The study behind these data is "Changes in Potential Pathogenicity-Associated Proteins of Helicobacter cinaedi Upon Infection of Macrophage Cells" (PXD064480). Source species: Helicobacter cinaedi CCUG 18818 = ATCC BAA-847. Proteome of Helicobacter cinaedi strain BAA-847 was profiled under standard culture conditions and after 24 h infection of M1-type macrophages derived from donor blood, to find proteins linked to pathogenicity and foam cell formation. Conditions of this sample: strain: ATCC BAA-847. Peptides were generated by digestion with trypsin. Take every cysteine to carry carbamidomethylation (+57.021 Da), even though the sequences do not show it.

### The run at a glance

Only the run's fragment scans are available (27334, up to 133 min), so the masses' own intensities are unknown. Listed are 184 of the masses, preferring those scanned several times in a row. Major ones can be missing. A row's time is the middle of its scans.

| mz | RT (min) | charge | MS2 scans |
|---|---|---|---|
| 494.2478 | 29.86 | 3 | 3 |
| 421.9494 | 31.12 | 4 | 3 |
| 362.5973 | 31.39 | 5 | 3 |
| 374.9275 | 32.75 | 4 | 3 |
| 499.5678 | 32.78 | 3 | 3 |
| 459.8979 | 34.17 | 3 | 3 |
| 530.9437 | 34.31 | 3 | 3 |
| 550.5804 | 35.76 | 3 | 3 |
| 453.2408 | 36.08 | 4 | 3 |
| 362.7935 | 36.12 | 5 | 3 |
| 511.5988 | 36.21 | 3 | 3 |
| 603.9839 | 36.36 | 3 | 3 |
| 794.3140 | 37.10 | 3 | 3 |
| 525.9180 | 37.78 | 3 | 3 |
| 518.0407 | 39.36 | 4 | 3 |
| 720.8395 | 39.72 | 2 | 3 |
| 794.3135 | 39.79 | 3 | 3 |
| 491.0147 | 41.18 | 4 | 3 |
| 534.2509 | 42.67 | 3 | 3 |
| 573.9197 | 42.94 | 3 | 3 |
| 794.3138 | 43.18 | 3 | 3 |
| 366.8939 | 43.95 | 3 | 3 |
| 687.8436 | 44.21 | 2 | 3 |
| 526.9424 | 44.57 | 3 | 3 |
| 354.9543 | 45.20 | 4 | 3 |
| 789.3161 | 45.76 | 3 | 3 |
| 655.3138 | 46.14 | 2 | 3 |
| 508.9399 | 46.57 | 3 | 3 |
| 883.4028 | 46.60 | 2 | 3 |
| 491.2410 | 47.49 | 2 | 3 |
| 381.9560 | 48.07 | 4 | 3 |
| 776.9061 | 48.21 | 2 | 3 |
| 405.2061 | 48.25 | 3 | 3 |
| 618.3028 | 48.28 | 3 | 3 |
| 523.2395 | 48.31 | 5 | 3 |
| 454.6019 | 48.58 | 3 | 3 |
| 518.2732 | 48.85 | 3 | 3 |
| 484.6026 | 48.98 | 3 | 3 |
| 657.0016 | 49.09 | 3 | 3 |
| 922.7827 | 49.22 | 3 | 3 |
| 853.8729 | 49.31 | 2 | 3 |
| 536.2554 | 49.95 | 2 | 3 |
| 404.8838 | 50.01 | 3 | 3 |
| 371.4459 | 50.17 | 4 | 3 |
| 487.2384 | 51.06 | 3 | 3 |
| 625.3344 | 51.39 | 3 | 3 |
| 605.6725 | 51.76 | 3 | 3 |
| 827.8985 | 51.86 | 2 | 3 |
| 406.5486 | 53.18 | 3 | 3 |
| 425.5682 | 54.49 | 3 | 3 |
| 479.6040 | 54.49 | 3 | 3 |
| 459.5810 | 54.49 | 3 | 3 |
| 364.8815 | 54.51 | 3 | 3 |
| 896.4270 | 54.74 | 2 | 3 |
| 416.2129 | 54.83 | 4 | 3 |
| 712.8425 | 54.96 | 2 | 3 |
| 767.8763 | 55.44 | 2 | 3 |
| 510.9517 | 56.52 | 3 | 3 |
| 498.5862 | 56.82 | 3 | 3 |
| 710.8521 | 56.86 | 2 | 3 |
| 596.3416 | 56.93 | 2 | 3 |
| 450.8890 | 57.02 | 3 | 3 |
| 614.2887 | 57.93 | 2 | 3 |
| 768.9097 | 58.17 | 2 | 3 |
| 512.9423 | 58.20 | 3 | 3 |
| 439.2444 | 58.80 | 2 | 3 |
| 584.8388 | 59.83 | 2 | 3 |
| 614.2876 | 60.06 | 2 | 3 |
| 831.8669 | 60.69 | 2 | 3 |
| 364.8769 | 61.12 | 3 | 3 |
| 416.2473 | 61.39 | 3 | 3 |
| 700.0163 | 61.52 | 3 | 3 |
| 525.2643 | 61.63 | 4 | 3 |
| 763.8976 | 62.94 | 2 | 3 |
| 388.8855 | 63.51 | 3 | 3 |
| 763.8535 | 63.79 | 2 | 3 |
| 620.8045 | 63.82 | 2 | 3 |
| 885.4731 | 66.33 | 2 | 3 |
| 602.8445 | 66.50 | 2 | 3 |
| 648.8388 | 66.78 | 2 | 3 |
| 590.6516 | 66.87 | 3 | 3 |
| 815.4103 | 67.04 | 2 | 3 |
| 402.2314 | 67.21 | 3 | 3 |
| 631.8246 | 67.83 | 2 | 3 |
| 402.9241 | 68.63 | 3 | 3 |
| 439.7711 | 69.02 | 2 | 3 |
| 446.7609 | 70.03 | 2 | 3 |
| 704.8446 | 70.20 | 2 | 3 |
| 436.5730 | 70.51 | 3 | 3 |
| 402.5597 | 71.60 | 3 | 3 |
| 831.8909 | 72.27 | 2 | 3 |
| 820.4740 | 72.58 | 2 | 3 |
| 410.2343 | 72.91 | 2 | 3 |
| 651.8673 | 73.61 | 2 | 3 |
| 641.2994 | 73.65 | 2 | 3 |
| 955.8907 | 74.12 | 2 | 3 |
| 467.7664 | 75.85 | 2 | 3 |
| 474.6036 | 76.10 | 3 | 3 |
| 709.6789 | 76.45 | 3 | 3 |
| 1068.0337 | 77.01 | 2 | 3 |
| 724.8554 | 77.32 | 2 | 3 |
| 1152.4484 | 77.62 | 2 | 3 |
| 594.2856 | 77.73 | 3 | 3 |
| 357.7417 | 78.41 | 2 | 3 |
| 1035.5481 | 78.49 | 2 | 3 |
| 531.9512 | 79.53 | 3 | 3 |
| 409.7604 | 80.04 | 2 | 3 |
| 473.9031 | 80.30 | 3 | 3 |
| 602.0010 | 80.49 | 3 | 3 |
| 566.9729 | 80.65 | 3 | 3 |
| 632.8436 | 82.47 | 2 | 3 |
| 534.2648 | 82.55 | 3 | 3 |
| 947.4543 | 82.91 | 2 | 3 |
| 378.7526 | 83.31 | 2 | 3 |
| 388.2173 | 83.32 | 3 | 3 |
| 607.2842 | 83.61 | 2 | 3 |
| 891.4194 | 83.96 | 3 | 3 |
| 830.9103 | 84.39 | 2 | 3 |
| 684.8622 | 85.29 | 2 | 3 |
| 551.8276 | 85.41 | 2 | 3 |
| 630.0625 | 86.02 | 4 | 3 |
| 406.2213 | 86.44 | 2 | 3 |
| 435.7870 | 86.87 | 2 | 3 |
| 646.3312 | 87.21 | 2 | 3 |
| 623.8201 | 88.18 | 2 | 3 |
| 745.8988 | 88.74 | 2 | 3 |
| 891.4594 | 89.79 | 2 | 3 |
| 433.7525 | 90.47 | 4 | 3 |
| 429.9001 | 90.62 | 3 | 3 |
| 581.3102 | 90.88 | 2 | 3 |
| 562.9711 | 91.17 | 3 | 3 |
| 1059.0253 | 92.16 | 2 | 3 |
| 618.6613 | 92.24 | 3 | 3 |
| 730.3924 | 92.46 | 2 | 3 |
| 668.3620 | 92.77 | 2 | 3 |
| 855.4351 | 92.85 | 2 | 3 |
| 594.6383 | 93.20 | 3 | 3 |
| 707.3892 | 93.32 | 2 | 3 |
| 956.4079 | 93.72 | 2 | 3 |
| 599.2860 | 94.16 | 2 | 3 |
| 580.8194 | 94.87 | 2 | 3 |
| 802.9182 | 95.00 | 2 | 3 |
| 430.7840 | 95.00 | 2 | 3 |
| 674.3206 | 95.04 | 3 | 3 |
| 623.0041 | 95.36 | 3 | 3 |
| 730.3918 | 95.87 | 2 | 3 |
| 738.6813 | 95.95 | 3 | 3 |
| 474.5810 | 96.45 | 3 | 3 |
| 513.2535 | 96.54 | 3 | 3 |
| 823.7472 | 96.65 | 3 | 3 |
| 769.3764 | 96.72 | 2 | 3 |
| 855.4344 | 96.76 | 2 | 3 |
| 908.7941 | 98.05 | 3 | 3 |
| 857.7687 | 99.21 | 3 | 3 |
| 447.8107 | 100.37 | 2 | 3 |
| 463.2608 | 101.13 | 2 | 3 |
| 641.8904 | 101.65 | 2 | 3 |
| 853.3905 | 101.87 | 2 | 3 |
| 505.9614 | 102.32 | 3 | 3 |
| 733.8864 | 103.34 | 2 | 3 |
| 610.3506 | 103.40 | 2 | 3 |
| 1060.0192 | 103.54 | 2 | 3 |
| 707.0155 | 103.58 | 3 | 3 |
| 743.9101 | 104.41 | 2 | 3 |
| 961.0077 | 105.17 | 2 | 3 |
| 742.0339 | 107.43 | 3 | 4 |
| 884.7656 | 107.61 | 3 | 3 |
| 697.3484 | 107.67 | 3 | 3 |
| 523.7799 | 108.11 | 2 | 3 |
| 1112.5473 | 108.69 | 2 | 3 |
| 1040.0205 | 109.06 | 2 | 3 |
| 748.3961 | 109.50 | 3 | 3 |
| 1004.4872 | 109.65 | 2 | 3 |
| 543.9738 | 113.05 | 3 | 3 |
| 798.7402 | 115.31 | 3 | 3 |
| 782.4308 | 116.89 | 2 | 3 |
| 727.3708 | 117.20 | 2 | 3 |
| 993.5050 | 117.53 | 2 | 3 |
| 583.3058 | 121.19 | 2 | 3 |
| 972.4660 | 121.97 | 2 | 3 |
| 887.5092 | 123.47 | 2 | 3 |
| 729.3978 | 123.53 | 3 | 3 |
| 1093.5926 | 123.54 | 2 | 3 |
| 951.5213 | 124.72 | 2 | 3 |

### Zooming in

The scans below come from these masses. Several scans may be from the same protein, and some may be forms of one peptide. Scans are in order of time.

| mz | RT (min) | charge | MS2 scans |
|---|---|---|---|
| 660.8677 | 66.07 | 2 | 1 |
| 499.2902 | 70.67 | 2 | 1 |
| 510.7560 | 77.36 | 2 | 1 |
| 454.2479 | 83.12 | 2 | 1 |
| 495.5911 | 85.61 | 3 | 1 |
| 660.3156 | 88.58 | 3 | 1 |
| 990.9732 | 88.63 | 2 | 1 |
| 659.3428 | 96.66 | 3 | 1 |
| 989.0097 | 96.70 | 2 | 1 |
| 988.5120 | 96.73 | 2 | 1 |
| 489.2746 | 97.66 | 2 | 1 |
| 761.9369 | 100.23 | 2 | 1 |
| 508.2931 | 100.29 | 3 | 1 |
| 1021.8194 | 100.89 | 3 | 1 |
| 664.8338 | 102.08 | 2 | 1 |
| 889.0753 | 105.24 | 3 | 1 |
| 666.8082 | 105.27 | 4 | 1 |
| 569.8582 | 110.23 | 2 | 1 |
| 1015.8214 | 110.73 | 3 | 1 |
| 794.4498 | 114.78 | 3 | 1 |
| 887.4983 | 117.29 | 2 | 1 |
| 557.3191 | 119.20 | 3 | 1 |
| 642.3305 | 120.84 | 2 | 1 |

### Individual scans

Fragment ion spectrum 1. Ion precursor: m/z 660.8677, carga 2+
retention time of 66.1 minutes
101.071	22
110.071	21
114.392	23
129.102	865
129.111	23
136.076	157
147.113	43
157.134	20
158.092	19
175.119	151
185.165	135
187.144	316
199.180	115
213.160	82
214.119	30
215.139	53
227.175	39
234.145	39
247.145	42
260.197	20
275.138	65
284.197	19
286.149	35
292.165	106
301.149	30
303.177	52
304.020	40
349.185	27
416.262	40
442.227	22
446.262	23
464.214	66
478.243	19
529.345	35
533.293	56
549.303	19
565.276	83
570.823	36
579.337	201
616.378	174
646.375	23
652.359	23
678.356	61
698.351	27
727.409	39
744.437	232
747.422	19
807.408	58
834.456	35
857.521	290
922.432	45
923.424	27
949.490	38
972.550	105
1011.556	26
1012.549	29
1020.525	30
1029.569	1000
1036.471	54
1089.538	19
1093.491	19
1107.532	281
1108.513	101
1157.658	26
Proposed peptides:
1) YKGDIQSLIQR (confidence 0.99)
Peaks accounted for:
101.071 → imm Q
136.076 → imm Y
158.092 → y1-NH3
175.119 → y1
199.180 → int LI-CO
227.175 → int LI
275.138 → b2-NH3
286.149 → y2-NH3
292.165 → b2
301.149 → int KGD
303.177 → y2
349.185 → b3
416.262 → y3
464.214 → b4
529.345 → y4
570.823 → y10-NH3++
579.337 → y10++
616.378 → y5
652.359 → precursor-NH3++
727.409 → y6-NH3
744.437 → y6
857.521 → y7
972.550 → y8
1011.556 → y9-H2O
1012.549 → y9-NH3
1029.569 → y9
1157.658 → y10
Further peaks fit a co-eluting peptide: TISADSTISGELK (2+, m/z 661.35): y1 147.113, b2 215.139, y2 260.197, y4 446.262, y5 533.293, y6 646.375, y7 747.422, y8 834.456, y9 949.490, y10 1020.525

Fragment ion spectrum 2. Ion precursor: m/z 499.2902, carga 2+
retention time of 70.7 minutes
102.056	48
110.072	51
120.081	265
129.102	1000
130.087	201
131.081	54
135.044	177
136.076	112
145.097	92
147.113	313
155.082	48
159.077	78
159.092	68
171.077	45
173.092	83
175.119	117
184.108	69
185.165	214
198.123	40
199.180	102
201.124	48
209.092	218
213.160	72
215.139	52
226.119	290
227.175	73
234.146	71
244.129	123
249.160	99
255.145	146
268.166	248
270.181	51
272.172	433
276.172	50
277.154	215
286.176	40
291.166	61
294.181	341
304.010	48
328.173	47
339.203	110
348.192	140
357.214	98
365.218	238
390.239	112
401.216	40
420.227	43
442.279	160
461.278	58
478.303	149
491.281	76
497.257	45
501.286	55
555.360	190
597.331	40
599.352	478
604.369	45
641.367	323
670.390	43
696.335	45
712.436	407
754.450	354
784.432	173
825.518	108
Proposed peptides:
1) DKLYLAFK (confidence 0.99)
Peaks accounted for:
120.081 → imm F
129.102 → y1-H2O
130.087 → y1-NH3
136.076 → imm Y
147.113 → y1
226.119 → b2-H2O
244.129 → b2
276.172 → y2-H2O
277.154 → y2-NH3
294.181 → y2
339.203 → b3-H2O
348.192 → y3-NH3
357.214 → b3
365.218 → y3
390.239 → int LYL
461.278 → y4-NH3
478.303 → y4
641.367 → y5
754.450 → y6

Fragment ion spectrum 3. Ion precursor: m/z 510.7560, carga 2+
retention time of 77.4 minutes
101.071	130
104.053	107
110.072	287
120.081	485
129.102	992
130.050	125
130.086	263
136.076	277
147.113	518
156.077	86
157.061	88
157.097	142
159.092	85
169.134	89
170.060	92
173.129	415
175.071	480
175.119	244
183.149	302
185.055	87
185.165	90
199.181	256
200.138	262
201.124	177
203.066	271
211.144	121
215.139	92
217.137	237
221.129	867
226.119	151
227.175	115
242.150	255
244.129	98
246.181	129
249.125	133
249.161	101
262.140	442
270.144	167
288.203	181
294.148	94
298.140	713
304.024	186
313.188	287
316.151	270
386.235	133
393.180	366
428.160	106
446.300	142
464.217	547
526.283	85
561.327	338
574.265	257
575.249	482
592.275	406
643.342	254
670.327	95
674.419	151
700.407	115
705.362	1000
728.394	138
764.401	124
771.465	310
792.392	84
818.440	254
Proposed peptides:
1) DSLLQAMDK (confidence 0.99)
Peaks accounted for:
101.071 → imm Q
104.053 → imm M
129.102 → y1-H2O
130.086 → y1-NH3
147.113 → y1
173.129 → int SL-CO
175.071 → a2
185.055 → b2-H2O
199.181 → int LL-CO
201.124 → int SL
203.066 → b2
227.175 → int LL
242.150 → int LQ
244.129 → y2-H2O
262.140 → y2
298.140 → b3-H2O
313.188 → int LQA
316.151 → b3
393.180 → y3
464.217 → y4
574.265 → y5-H2O
575.249 → y5-NH3
592.275 → y5
705.362 → y6
818.440 → y7

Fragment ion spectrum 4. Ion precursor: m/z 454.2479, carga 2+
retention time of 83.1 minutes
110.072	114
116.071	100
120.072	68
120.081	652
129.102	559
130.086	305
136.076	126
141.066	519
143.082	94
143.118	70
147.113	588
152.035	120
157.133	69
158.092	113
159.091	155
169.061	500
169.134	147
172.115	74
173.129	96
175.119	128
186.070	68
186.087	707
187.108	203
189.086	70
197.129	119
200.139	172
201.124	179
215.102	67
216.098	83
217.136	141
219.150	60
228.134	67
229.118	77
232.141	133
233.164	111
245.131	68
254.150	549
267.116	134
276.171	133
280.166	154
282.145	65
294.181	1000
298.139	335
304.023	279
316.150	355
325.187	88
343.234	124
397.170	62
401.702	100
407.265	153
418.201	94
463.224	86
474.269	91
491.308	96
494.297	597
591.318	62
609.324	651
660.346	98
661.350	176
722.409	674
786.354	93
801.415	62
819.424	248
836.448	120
Proposed peptides:
1) ANLDSLFK (confidence 0.99)
Peaks accounted for:
120.081 → imm F
129.102 → y1-H2O
130.086 → y1-NH3
147.113 → y1
158.092 → a2
169.061 → b2-NH3
173.129 → int SL-CO
186.087 → b2
200.139 → int NL-CO
201.124 → int SL
228.134 → int NL
229.118 → int LD
276.171 → y2-H2O
282.145 → b3-NH3
294.181 → y2
298.139 → int LDS-H2O
316.150 → int LDS
397.170 → b4-NH3
407.265 → y3
494.297 → y4
591.318 → y5-H2O
609.324 → y5
722.409 → y6
819.424 → y7-NH3
836.448 → y7

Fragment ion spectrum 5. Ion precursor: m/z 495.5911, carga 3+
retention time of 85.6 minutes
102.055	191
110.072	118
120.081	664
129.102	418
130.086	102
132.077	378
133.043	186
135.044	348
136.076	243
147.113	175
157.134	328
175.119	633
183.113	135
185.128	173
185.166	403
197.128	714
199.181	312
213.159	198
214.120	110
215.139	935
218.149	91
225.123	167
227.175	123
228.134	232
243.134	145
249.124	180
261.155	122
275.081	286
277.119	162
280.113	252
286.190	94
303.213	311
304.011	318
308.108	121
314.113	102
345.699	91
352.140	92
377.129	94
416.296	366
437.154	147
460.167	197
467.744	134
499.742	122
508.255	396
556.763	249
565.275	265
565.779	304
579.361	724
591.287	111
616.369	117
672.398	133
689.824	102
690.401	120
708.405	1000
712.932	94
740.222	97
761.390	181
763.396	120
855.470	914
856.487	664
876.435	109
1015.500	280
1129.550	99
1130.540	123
Proposed peptides:
1) ELLNCFEYIKR (confidence 0.99)
Peaks accounted for:
102.055 → a1
120.081 → imm F
133.043 → imm C(cam)
136.076 → imm Y
175.119 → y1
199.181 → int LL-CO
215.139 → a2
225.123 → b2-H2O
227.175 → int LL
228.134 → int LN
243.134 → b2
249.124 → int FE-CO
275.081 → int NC
277.119 → int FE
280.113 → int CF-CO
286.190 → y2-NH3
303.213 → y2
308.108 → int CF
345.699 → y5-H2O++
416.296 → y3
499.742 → y7-NH3++
508.255 → y7++
556.763 → y8-NH3++
565.275 → y8++
565.779 → y8++ iso1
579.361 → y4
690.401 → y5-H2O
708.405 → y5
855.470 → y6
1015.500 → y7
1129.550 → y8

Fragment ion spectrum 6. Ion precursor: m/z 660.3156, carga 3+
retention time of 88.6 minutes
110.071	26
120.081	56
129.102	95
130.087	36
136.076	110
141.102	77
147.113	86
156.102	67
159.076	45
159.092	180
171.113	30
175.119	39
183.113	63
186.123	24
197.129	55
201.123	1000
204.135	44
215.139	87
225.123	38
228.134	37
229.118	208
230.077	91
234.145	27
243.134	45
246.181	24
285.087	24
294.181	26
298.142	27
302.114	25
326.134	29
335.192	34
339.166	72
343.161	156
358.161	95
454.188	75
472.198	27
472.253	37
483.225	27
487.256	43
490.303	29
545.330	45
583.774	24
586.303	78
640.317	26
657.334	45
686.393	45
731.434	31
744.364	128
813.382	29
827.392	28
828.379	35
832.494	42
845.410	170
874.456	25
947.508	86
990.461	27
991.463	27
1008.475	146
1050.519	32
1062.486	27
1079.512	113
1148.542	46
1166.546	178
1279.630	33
Proposed peptides:
1) DIELNDLSAYTSANHTSK (confidence 0.99)
Peaks accounted for:
110.071 → imm H
129.102 → y1-H2O
130.087 → y1-NH3
136.076 → imm Y
147.113 → y1
159.076 → int SA
201.123 → a2
215.139 → int IE-CO
225.123 → int IE-H2O
228.134 → int LN
229.118 → b2
230.077 → int ND
234.145 → y2
243.134 → int IE
335.192 → y3
343.161 → int LND
358.161 → b3
472.253 → y4
583.774 → y11++
640.317 → y12++
657.334 → y6
744.364 → y7
828.379 → y8-NH3
845.410 → y8
990.461 → y9-H2O
991.463 → y9-H2O iso1
1008.475 → y9
1062.486 → y10-NH3
1079.512 → y10
1148.542 → y11-H2O
1166.546 → y11
1279.630 → y12

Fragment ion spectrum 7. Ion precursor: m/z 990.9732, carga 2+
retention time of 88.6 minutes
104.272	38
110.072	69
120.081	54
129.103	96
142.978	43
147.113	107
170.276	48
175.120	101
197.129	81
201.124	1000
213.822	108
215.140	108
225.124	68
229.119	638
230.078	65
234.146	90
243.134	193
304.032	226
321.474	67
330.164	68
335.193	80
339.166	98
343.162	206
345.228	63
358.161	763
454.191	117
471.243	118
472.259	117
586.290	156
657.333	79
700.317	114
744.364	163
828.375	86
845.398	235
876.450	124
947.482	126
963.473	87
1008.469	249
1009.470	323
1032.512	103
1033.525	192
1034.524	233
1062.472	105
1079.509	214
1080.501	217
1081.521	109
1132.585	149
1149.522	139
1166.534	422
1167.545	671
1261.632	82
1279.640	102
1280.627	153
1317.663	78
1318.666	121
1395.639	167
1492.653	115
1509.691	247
Proposed peptides:
1) DIELNDLSAYTSANHTSK as its M+2 isotope (confidence 0.98)
Peaks accounted for:
110.072 → imm H
129.103 → y1-H2O
147.113 → y1
201.124 → a2
215.140 → int IE-CO
225.124 → int IE-H2O
229.119 → b2
230.078 → int ND
234.146 → y2
243.134 → int IE
330.164 → a3
335.193 → y3
343.162 → int LND
358.161 → b3
471.243 → b4
472.259 → y4
586.290 → y5
657.333 → y6
700.317 → b6
744.364 → y7
828.375 → y8-NH3
845.398 → y8
1008.469 → y9
1009.470 → y9 iso1
1062.472 → y10-NH3
1079.509 → y10
1149.522 → y11-NH3
1166.534 → y11
1167.545 → y11 iso1
1261.632 → y12-H2O
1279.640 → y12

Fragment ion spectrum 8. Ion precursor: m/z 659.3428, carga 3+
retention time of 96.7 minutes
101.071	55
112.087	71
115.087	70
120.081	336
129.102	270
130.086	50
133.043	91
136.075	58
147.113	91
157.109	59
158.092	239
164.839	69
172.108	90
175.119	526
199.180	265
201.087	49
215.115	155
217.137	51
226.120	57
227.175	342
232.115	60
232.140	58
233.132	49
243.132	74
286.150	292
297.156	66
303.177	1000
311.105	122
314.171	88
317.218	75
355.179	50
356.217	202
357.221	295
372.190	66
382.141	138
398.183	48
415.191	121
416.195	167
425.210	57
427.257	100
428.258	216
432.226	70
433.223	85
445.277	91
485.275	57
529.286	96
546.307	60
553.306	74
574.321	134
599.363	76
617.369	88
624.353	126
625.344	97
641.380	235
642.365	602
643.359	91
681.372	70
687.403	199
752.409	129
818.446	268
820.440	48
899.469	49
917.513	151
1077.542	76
Proposed peptides:
1) GAKPQAQAFCVMIEQGLK (confidence 0.99)
Peaks accounted for:
101.071 → a2
120.081 → b3-H2O++
129.102 → y1-H2O
130.086 → y1-NH3
133.043 → imm C(cam)
147.113 → y1
297.156 → int PQA
317.218 → y3
445.277 → y4
553.306 → b6
574.321 → y5
681.372 → b7
687.403 → y6
752.409 → b8
818.446 → y7
899.469 → b9
917.513 → y8
1077.542 → y9

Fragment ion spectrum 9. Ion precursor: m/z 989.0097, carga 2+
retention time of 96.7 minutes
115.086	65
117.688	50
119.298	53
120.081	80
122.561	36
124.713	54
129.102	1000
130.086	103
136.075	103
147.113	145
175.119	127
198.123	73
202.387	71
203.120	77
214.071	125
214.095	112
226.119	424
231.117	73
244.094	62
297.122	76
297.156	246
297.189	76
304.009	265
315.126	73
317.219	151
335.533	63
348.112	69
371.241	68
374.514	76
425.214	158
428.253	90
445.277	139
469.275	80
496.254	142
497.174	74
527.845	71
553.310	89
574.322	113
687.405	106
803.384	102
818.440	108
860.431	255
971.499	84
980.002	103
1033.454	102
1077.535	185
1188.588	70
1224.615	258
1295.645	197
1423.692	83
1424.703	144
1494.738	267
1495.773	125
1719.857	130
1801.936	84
Proposed peptides:
1) GAKPQAQAFCVMIEQGLK as its M+1 isotope (confidence 0.99)
Peaks accounted for:
120.081 → imm F
129.102 → y1-H2O
130.086 → y1-NH3
147.113 → y1
297.156 → int PQA
317.219 → y3
425.214 → int PQAQ
428.253 → y4-NH3
445.277 → y4
496.254 → int PQAQA
553.310 → b6
574.322 → y5
687.405 → y6
803.384 → y14-NH3++
818.440 → y7
860.431 → y15++
980.002 → precursor-NH3++
1077.535 → y9
1224.615 → y10
1295.645 → y11
1423.692 → y12
1424.703 → y12 iso1
1494.738 → y13
1719.857 → y15

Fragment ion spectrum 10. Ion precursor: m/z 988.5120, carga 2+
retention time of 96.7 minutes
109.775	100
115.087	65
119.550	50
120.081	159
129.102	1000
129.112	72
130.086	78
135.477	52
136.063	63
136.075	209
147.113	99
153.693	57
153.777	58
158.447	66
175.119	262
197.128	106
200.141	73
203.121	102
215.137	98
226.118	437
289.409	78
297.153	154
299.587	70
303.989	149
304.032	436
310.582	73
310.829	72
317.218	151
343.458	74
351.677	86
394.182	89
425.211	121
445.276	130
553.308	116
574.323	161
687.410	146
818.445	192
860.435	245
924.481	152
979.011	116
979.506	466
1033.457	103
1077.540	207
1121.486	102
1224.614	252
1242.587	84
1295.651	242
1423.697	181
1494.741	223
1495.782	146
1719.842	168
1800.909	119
Same neutral mass as scan 8, at another charge and at about the same time. The peaks in common include scan 8's b6, y1, y3, y4, y5, y6, y7 and y9.
Proposed peptides:
1) GAKPQAQAFCVMIEQGLK (confidence 0.99)
Peaks accounted for:
120.081 → imm F
129.102 → y1-H2O
130.086 → y1-NH3
147.113 → y1
200.141 → int AK
226.118 → int PQ
297.153 → int PQA
317.218 → y3
425.211 → int PQAQ
445.276 → y4
553.308 → b6
574.323 → y5
687.410 → y6
818.445 → y7
860.435 → y15++
924.481 → y16++
979.506 → precursor-H2O++
1077.540 → y9
1224.614 → y10
1295.651 → y11
1423.697 → y12
1494.741 → y13
1719.842 → y15

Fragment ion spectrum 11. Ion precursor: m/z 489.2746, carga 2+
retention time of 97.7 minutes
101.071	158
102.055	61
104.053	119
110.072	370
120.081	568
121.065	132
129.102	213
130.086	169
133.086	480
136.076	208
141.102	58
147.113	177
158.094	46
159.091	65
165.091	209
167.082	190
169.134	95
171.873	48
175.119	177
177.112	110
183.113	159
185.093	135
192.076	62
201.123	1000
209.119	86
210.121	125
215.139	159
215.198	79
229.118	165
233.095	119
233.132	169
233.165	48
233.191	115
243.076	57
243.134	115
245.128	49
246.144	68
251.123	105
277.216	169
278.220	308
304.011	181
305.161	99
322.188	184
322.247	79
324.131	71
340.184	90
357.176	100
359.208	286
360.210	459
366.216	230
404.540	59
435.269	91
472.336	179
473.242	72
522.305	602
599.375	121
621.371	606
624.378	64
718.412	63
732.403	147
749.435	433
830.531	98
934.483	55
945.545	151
Proposed peptides:
1) DLQVSIFR (confidence 0.99)
Peaks accounted for:
101.071 → imm Q
120.081 → imm F
158.094 → y1-NH3
175.119 → y1
201.123 → a2
229.118 → b2
305.161 → y2-NH3
322.188 → y2
357.176 → b3
366.216 → y6-H2O++
435.269 → y3
522.305 → y4
621.371 → y5
732.403 → y6-NH3
749.435 → y6

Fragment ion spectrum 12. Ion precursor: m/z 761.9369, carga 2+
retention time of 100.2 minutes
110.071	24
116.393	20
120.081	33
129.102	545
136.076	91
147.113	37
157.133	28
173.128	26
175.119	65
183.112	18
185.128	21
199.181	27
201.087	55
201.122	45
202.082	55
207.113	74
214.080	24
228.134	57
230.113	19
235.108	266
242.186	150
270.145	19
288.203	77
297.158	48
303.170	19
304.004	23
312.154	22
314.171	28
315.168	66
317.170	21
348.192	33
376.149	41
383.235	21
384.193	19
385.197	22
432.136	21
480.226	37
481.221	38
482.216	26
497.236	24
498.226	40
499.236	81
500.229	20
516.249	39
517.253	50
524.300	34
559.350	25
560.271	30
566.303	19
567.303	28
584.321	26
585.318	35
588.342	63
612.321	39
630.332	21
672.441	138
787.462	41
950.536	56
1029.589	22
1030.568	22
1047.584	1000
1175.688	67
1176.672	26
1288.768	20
Proposed peptides:
1) YALKPYDIAISLR (confidence 0.99)
Peaks accounted for:
136.076 → imm Y
157.133 → int AL-CO
173.128 → int IS-CO
175.119 → y1
183.112 → int IS-H2O
185.128 → int AL
201.122 → int IS
207.113 → a2
235.108 → b2
242.186 → int LK
288.203 → y2
348.192 → b3
376.149 → int PYD
524.300 → y9++
560.271 → int PYDIA
566.303 → b10-NH3++
588.342 → y10++
672.441 → y6
787.462 → y7
950.536 → y8
1047.584 → y9
1175.688 → y10
1288.768 → y11

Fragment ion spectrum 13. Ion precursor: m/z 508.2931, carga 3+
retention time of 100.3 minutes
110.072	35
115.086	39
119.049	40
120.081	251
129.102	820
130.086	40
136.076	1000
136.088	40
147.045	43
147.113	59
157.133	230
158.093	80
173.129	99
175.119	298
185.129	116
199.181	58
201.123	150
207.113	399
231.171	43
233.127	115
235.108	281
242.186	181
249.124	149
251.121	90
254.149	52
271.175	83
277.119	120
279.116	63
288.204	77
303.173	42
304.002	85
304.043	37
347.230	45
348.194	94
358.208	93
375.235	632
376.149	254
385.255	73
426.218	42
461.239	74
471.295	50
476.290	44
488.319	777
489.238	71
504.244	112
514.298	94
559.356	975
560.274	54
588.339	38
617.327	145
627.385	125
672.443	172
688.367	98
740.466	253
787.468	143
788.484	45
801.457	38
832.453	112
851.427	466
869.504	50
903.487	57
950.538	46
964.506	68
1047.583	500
Same neutral mass as scan 12, in a different charge state and at about the same time. Recurring here: scan 12's b3, y1, y2, y6, y7, y8, y9 and y10++.
Proposed peptides:
1) YALKPYDIAISLR (confidence 0.99)
Peaks accounted for:
136.076 → imm Y
157.133 → int AL-CO
158.093 → y1-NH3
173.129 → int IS-CO
175.119 → y1
185.129 → int AL
201.123 → int IS
207.113 → a2
235.108 → b2
242.186 → int LK
271.175 → y2-NH3
288.204 → y2
348.194 → b3
358.208 → y3-NH3
375.235 → y3
376.149 → int PYD
426.218 → b7++
471.295 → y4-NH3
476.290 → b4
488.319 → y4
489.238 → int PYDI
504.244 → int KPYD
559.356 → y5
560.274 → int PYDIA
588.339 → y10++
672.443 → y6
787.468 → y7
851.427 → b7
950.538 → y8
964.506 → b8
1047.583 → y9
Further peaks fit a co-eluting peptide: FELIEPLR (2+, m/z 508.79): b2 277.119, y3 385.255, y4 514.298, y5 627.385, y6 740.466, y7 869.504

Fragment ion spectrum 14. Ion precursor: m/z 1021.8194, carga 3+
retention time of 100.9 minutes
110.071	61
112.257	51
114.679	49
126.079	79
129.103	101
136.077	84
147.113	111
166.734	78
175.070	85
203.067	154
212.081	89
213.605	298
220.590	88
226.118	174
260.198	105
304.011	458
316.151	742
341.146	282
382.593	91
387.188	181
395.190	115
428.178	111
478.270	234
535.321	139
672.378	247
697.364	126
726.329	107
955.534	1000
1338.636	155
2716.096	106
Proposed peptides:
1) SDIAPQDSINAM(ox)ESSQSDTLPSVHFQLK as its M+2 isotope (confidence 0.40)
2) SDIAPQDSIN(deam)AM(ox)ESSQSDTLPSVHFQLK as its M+1 isotope (confidence 0.30)
3) SDIAPQ(deam)DSINAM(ox)ESSQSDTLPSVHFQLK as its M+1 isotope (confidence 0.10)
4) SDIAPQDSINAM(ox)ESSQ(deam)SDTLPSVHFQLK as its M+1 isotope (confidence 0.10)
Either deamidation, or the instrument picked a heavier isotope.
Fragments explained for the leading candidate:
110.071 → imm H
129.103 → y1-H2O
147.113 → y1
175.070 → a2
203.067 → b2
226.118 → int PQ
260.198 → y2
316.151 → b3
341.146 → int PQD
387.188 → b4
428.178 → int PQDS
478.270 → y8++
535.321 → y4
672.378 → y5
955.534 → y8

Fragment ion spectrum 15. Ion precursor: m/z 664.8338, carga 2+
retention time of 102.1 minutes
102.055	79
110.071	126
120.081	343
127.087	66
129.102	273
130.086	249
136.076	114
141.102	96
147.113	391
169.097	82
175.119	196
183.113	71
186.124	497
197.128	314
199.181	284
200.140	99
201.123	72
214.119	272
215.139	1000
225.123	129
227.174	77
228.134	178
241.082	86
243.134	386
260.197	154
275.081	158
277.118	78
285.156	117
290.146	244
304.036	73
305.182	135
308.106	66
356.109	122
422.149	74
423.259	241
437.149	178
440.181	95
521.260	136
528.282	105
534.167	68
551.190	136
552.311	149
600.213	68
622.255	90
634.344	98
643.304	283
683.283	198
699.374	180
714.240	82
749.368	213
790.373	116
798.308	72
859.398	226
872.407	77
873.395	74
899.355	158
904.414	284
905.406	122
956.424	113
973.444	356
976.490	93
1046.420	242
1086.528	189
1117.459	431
Against scan 5, this peptide measures about 156.10 Da lighter. The peaks in common include that scan's b2. Shifted by that mass: scan 5's y2 to 147.113 (y1 here), y3 to 260.197 (y2 here), y4 to 423.259 (y3 here), y6 to 699.374 (y5 here), y7 to 859.398 (y6 here).
Proposed peptides:
1) ELLNCFEYIK (confidence 0.99)
Peaks accounted for:
102.055 → a1
120.081 → imm F
129.102 → y1-H2O
130.086 → y1-NH3
136.076 → imm Y
147.113 → y1
215.139 → a2
225.123 → b2-H2O
243.134 → b2
260.197 → y2
422.149 → int NCF
423.259 → y3
437.149 → int CFE
440.181 → int FEY
551.190 → int NCFE
600.213 → int CFEY
699.374 → y5
859.398 → y6
956.424 → y7-NH3
973.444 → y7
1086.528 → y8

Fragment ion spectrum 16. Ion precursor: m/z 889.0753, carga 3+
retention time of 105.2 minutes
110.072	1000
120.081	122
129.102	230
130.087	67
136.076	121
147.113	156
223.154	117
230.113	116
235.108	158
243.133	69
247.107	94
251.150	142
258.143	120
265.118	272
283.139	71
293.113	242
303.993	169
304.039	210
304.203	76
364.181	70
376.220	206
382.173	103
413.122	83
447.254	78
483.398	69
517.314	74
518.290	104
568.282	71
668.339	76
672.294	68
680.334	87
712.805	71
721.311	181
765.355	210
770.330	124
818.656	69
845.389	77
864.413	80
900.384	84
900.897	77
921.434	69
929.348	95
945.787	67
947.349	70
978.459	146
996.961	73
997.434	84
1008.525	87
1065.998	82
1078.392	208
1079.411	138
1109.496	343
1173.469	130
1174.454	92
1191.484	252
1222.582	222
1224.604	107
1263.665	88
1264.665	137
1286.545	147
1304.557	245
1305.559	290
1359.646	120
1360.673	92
Proposed peptides:
1) EYIEHCDMLIHIMNVSCAATQK as its M+2 isotope (confidence 0.99)
Peaks accounted for:
110.072 → imm H
129.102 → y1-H2O
130.087 → y1-NH3
136.076 → imm Y
147.113 → y1
223.154 → int IH-CO
230.113 → int TQ
243.133 → int IE
251.150 → int IH
258.143 → y2-NH3
265.118 → a2
293.113 → b2
376.220 → y3
413.122 → int HCD
447.254 → y4
518.290 → y5
672.294 → b5
680.334 → y12++
721.311 → b11++
765.355 → y7
845.389 → y21+++
864.413 → y8
900.384 → b14++
929.348 → b7-H2O
947.349 → b7
978.459 → y9
1078.392 → b8
1109.496 → y10
1173.469 → b9-H2O
1191.484 → b9
1222.582 → y11
1286.545 → b10-H2O
1304.557 → b10
1305.559 → b10 iso1
1359.646 → y12

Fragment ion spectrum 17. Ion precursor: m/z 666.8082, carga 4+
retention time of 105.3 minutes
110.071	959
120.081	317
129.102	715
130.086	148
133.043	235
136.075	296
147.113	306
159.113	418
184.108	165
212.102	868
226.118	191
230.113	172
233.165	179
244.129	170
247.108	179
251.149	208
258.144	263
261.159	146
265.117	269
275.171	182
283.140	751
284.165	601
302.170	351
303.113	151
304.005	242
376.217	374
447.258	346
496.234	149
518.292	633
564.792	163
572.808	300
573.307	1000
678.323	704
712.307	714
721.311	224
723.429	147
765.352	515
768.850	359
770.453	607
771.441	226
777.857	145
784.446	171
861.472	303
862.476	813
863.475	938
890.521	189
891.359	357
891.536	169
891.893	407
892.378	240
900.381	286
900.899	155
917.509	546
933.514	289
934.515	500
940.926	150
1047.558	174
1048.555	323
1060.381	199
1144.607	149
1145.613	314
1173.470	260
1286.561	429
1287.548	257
Proposed peptides:
1) EYIEHCDMLIHIMNVSCAATQK as its M+1 isotope (confidence 0.90)
Peaks accounted for:
110.071 → imm H
129.102 → y1-H2O
130.086 → y1-NH3
133.043 → imm C(cam)
136.075 → imm Y
147.113 → y1
226.118 → int AAT-H2O
244.129 → int AAT
258.144 → y2-NH3
265.117 → a2
275.171 → y2
303.113 → int CAA
376.217 → y3
447.258 → y4
496.234 → int HIMN
518.292 → y5
678.323 → y6
712.307 → b11-H2O++
721.311 → b11++
765.352 → y7
768.850 → b12-H2O++
777.857 → b12++
891.893 → b14-NH3++
940.926 → b15-H2O++
1060.381 → b8-H2O
1173.470 → b9-H2O
1286.561 → b10-H2O

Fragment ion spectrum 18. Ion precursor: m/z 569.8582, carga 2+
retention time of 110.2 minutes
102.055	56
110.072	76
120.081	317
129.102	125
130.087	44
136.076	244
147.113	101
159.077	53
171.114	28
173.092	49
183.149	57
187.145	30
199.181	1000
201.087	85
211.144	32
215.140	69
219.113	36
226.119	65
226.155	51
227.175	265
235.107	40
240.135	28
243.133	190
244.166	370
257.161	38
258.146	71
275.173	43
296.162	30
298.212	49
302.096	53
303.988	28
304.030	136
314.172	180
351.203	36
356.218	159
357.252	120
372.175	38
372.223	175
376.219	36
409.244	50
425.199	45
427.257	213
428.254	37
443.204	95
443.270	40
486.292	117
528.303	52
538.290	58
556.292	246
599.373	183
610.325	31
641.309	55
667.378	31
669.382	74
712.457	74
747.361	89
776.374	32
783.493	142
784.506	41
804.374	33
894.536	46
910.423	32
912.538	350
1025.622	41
Proposed peptides:
1) LIEAIIELPK (confidence 0.99)
Peaks accounted for:
102.055 → imm E
129.102 → y1-H2O
130.087 → y1-NH3
147.113 → y1
173.092 → int EA-CO
183.149 → int LP-CO
199.181 → a2
201.087 → int EA
211.144 → int LP
215.140 → int IE-CO
226.155 → y2-H2O
227.175 → b2
243.133 → int IE
244.166 → y2
296.162 → int IEA-H2O
298.212 → int AII
314.172 → int IEA
356.218 → b3
357.252 → y3
409.244 → b4-H2O
427.257 → b4
486.292 → y4
599.373 → y5
712.457 → y6
783.493 → y7
894.536 → y8-H2O
912.538 → y8
1025.622 → y9

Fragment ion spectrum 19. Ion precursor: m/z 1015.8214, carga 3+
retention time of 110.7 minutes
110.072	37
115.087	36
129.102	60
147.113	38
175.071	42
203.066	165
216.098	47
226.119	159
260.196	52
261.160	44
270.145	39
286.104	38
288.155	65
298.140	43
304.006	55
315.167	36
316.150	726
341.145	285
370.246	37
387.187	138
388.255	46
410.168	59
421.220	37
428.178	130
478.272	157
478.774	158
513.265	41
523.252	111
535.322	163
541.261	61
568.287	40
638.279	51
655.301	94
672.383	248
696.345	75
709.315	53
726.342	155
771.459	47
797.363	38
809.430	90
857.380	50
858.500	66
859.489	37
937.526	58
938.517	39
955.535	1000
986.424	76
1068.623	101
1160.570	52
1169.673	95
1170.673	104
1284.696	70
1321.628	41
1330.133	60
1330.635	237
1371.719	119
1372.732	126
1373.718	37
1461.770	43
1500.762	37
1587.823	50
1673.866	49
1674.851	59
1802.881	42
Proposed peptides:
1) SDIAPQDSINAMESSQSDTLPSVHFQLK (confidence 0.99)
Peaks accounted for:
110.072 → imm H
129.102 → y1-H2O
147.113 → y1
175.071 → a2
203.066 → b2
216.098 → int SQ
226.119 → int PQ
260.196 → y2
288.155 → a3
298.140 → b3-H2O
315.167 → int SIN
316.150 → b3
341.145 → int PQD
370.246 → y3-H2O
387.187 → b4
388.255 → y3
421.220 → int PSVH
428.178 → int PQDS
478.272 → y8++
478.774 → y8++ iso1
535.322 → y4
541.261 → int PQDSI
568.287 → int PSVHF
655.301 → int PQDSIN
672.383 → y5
696.345 → int PSVHFQ
709.315 → b7-H2O
771.459 → y6
937.526 → y8-H2O
938.517 → y8-NH3
955.535 → y8
1068.623 → y9
1169.673 → y10
1170.673 → y10 iso1
1284.696 → y11
1321.628 → y24-NH3++
1330.133 → y24++
1371.719 → y12
1372.732 → y12 iso1
1673.866 → y15
1802.881 → y16

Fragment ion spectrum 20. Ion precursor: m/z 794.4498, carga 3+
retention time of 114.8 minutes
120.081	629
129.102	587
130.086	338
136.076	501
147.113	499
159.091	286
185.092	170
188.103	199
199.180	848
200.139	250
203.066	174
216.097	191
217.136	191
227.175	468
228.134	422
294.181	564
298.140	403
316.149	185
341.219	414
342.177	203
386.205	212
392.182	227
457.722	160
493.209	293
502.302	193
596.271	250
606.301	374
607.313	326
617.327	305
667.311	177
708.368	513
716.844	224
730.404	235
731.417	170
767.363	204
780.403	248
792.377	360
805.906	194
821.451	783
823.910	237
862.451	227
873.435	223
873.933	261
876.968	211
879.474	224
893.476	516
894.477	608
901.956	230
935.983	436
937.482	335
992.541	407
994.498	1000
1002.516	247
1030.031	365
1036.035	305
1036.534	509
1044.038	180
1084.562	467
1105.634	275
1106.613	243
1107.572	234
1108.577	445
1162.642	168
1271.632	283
Proposed peptides:
1) ILNLSSQHLVLNNILTNAQFK as its M+1 isotope (confidence 0.95)
Peaks accounted for:
120.081 → imm F
129.102 → y1-H2O
130.086 → y1-NH3
147.113 → y1
199.180 → a2
227.175 → b2
294.181 → y2
341.219 → b3
342.177 → int LNN
607.313 → y5
708.368 → y6
821.451 → y7
893.476 → b8
894.477 → b8 iso1
1105.634 → b10

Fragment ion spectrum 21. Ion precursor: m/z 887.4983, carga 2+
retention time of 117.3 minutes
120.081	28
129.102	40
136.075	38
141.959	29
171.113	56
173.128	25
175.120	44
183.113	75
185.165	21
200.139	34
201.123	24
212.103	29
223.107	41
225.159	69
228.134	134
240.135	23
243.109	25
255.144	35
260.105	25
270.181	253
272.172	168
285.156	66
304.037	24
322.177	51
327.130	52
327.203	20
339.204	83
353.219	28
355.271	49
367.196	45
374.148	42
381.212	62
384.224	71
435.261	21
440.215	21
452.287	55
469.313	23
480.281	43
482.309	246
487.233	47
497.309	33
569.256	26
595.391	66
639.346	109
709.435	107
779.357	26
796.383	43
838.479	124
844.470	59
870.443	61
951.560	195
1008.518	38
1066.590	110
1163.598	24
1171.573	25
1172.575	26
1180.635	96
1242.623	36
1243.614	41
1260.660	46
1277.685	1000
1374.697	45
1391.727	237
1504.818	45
Proposed peptides:
1) LGVLNPNDLENLPIPR (confidence 0.99)
Peaks accounted for:
171.113 → b2
175.120 → y1
200.139 → int LN-CO
212.103 → int NP
228.134 → int LN
255.144 → y2-NH3
270.181 → b3
272.172 → y2
327.130 → int PND
327.203 → int VLN
384.224 → int GVLN
440.215 → int PNDL
469.313 → a5
480.281 → b5-NH3
482.309 → y4
497.309 → b5
569.256 → int PNDLE
595.391 → y5
639.346 → y11++
709.435 → y6
838.479 → y7
951.560 → y8
1066.590 → y9
1163.598 → y10-NH3
1180.635 → y10
1260.660 → y11-NH3
1277.685 → y11
1374.697 → y12-NH3
1391.727 → y12
1504.818 → y13

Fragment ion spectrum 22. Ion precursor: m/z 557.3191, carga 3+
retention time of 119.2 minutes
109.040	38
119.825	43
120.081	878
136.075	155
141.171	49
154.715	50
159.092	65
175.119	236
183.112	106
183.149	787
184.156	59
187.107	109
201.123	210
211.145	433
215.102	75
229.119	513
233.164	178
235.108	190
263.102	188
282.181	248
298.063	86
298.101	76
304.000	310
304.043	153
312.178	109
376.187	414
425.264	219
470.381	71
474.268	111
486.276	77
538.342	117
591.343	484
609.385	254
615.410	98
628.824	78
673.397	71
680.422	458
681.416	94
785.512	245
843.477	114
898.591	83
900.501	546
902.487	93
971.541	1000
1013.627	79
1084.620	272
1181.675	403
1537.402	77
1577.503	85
Proposed peptides:
1) IDFIPLAGYAALLHR (confidence 0.99)
Peaks accounted for:
120.081 → imm F
136.075 → imm Y
175.119 → y1
183.149 → int IP-CO
201.123 → a2
211.145 → int IP
229.119 → b2
235.108 → int YA
263.102 → int DF
282.181 → int PLA
312.178 → y2
376.187 → b3
425.264 → y3
486.276 → y9++
538.342 → y4
591.343 → y11++
609.385 → y5
680.422 → y6
843.477 → y7
900.501 → y8
971.541 → y9
1084.620 → y10
1181.675 → y11

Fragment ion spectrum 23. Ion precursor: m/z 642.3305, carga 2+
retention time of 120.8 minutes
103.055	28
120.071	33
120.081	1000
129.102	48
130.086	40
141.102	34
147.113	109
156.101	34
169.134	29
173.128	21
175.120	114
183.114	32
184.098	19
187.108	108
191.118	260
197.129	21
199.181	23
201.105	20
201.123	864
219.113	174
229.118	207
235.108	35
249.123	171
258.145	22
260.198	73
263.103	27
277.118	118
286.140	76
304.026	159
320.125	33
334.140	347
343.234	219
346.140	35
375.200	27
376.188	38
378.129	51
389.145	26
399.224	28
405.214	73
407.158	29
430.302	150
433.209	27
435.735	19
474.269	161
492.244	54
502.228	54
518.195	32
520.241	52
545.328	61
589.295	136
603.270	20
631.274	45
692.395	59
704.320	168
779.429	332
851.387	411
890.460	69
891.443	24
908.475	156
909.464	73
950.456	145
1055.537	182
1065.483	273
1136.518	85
Proposed peptides:
1) DIFESFDGLIK (confidence 0.99)
Peaks accounted for:
120.081 → imm F
129.102 → y1-H2O
130.086 → y1-NH3
147.113 → y1
201.123 → a2
229.118 → b2
235.108 → int SF
249.123 → int FE-CO
260.198 → y2
263.103 → int FD
277.118 → int FE
286.140 → int DGL
320.125 → int FDG
376.188 → b3
399.224 → int DGLI
407.158 → int SFDG
430.302 → y4
433.209 → int FDGL
545.328 → y5
692.395 → y6
779.429 → y7
890.460 → y8-H2O
891.443 → y8-NH3
908.475 → y8
1055.537 → y9

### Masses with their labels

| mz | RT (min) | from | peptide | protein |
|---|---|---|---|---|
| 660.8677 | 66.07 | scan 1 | YKGDIQSLIQR | Dynamin family (A0ABN0B9J5) |
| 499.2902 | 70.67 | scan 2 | DKLYLAFK | Dynamin family (A0ABN0B9J5) |
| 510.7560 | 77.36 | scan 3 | DSLLQAMDK | Dynamin family (A0ABN0B9J5) |
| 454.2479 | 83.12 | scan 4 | ANLDSLFK | Dynamin family (A0ABN0B9J5) |
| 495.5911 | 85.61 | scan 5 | ELLNCFEYIKR | site-specific DNA-methyltransferase (adenine-specific) (A0AAI8MKM4) |
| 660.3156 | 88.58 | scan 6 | DIELNDLSAYTSANHTSK | Dynamin family (A0ABN0B9J5) |
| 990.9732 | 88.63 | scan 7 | DIELNDLSAYTSANHTSK as its M+2 isotope | Dynamin family (A0ABN0B9J5) |
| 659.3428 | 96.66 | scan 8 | GAKPQAQAFCVMIEQGLK | Dynamin family (A0ABN0B9J5) |
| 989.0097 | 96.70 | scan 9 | GAKPQAQAFCVMIEQGLK as its M+1 isotope | Dynamin family (A0ABN0B9J5) |
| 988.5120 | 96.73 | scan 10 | GAKPQAQAFCVMIEQGLK | Dynamin family (A0ABN0B9J5) |
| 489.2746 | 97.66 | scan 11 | DLQVSIFR | site-specific DNA-methyltransferase (adenine-specific) (A0AAI8MKM4) |
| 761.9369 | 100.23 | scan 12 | YALKPYDIAISLR | site-specific DNA-methyltransferase (adenine-specific) (A0AAI8MKM4) |
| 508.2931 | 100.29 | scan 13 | YALKPYDIAISLR | site-specific DNA-methyltransferase (adenine-specific) (A0AAI8MKM4) |
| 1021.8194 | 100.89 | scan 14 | SDIAPQDSINAM(ox)ESSQSDTLPSVHFQLK as its M+2 isotope (uncertain) | Dynamin family (A0ABN0B9J5) |
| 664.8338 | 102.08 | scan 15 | ELLNCFEYIK | site-specific DNA-methyltransferase (adenine-specific) (A0AAI8MKM4) |
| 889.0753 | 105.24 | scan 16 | EYIEHCDMLIHIMNVSCAATQK as its M+2 isotope | Dynamin family (A0ABN0B9J5) |
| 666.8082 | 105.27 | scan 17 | EYIEHCDMLIHIMNVSCAATQK as its M+1 isotope | Dynamin family (A0ABN0B9J5) |
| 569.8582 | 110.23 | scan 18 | LIEAIIELPK | site-specific DNA-methyltransferase (adenine-specific) (A0AAI8MKM4) |
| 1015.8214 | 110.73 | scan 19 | SDIAPQDSINAMESSQSDTLPSVHFQLK | Dynamin family (A0ABN0B9J5) |
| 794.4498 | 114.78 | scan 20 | ILNLSSQHLVLNNILTNAQFK as its M+1 isotope | site-specific DNA-methyltransferase (adenine-specific) (A0AAI8MKM4) |
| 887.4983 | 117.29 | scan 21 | LGVLNPNDLENLPIPR | site-specific DNA-methyltransferase (adenine-specific) (A0AAI8MKM4) |
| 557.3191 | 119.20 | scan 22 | IDFIPLAGYAALLHR | Dynamin family (A0ABN0B9J5) |
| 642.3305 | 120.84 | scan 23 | DIFESFDGLIK | Dynamin family (A0ABN0B9J5) |

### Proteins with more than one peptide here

- Scans 1, 2, 3, 4, 6, 7, 8, 9, 10, 14, 16, 17, 19, 22 and 23: 10 peptides of Dynamin family (HCCG_00815, A0ABN0B9J5). These scans cover residues 163-171, 278-295, 337-358, 410-435, 475-482, 578-595, 618-645 and 672-690 of its 767 residues.
- Scans 5, 11, 12, 13, 15, 18, 20 and 21: 7 peptides of site-specific DNA-methyltransferase (adenine-specific) (HCBAA847_0114, A0AAI8MKM4). These scans cover residues 9-19, 184-204, 286-295, 390-397, 444-456 and 514-529 of its 561 residues.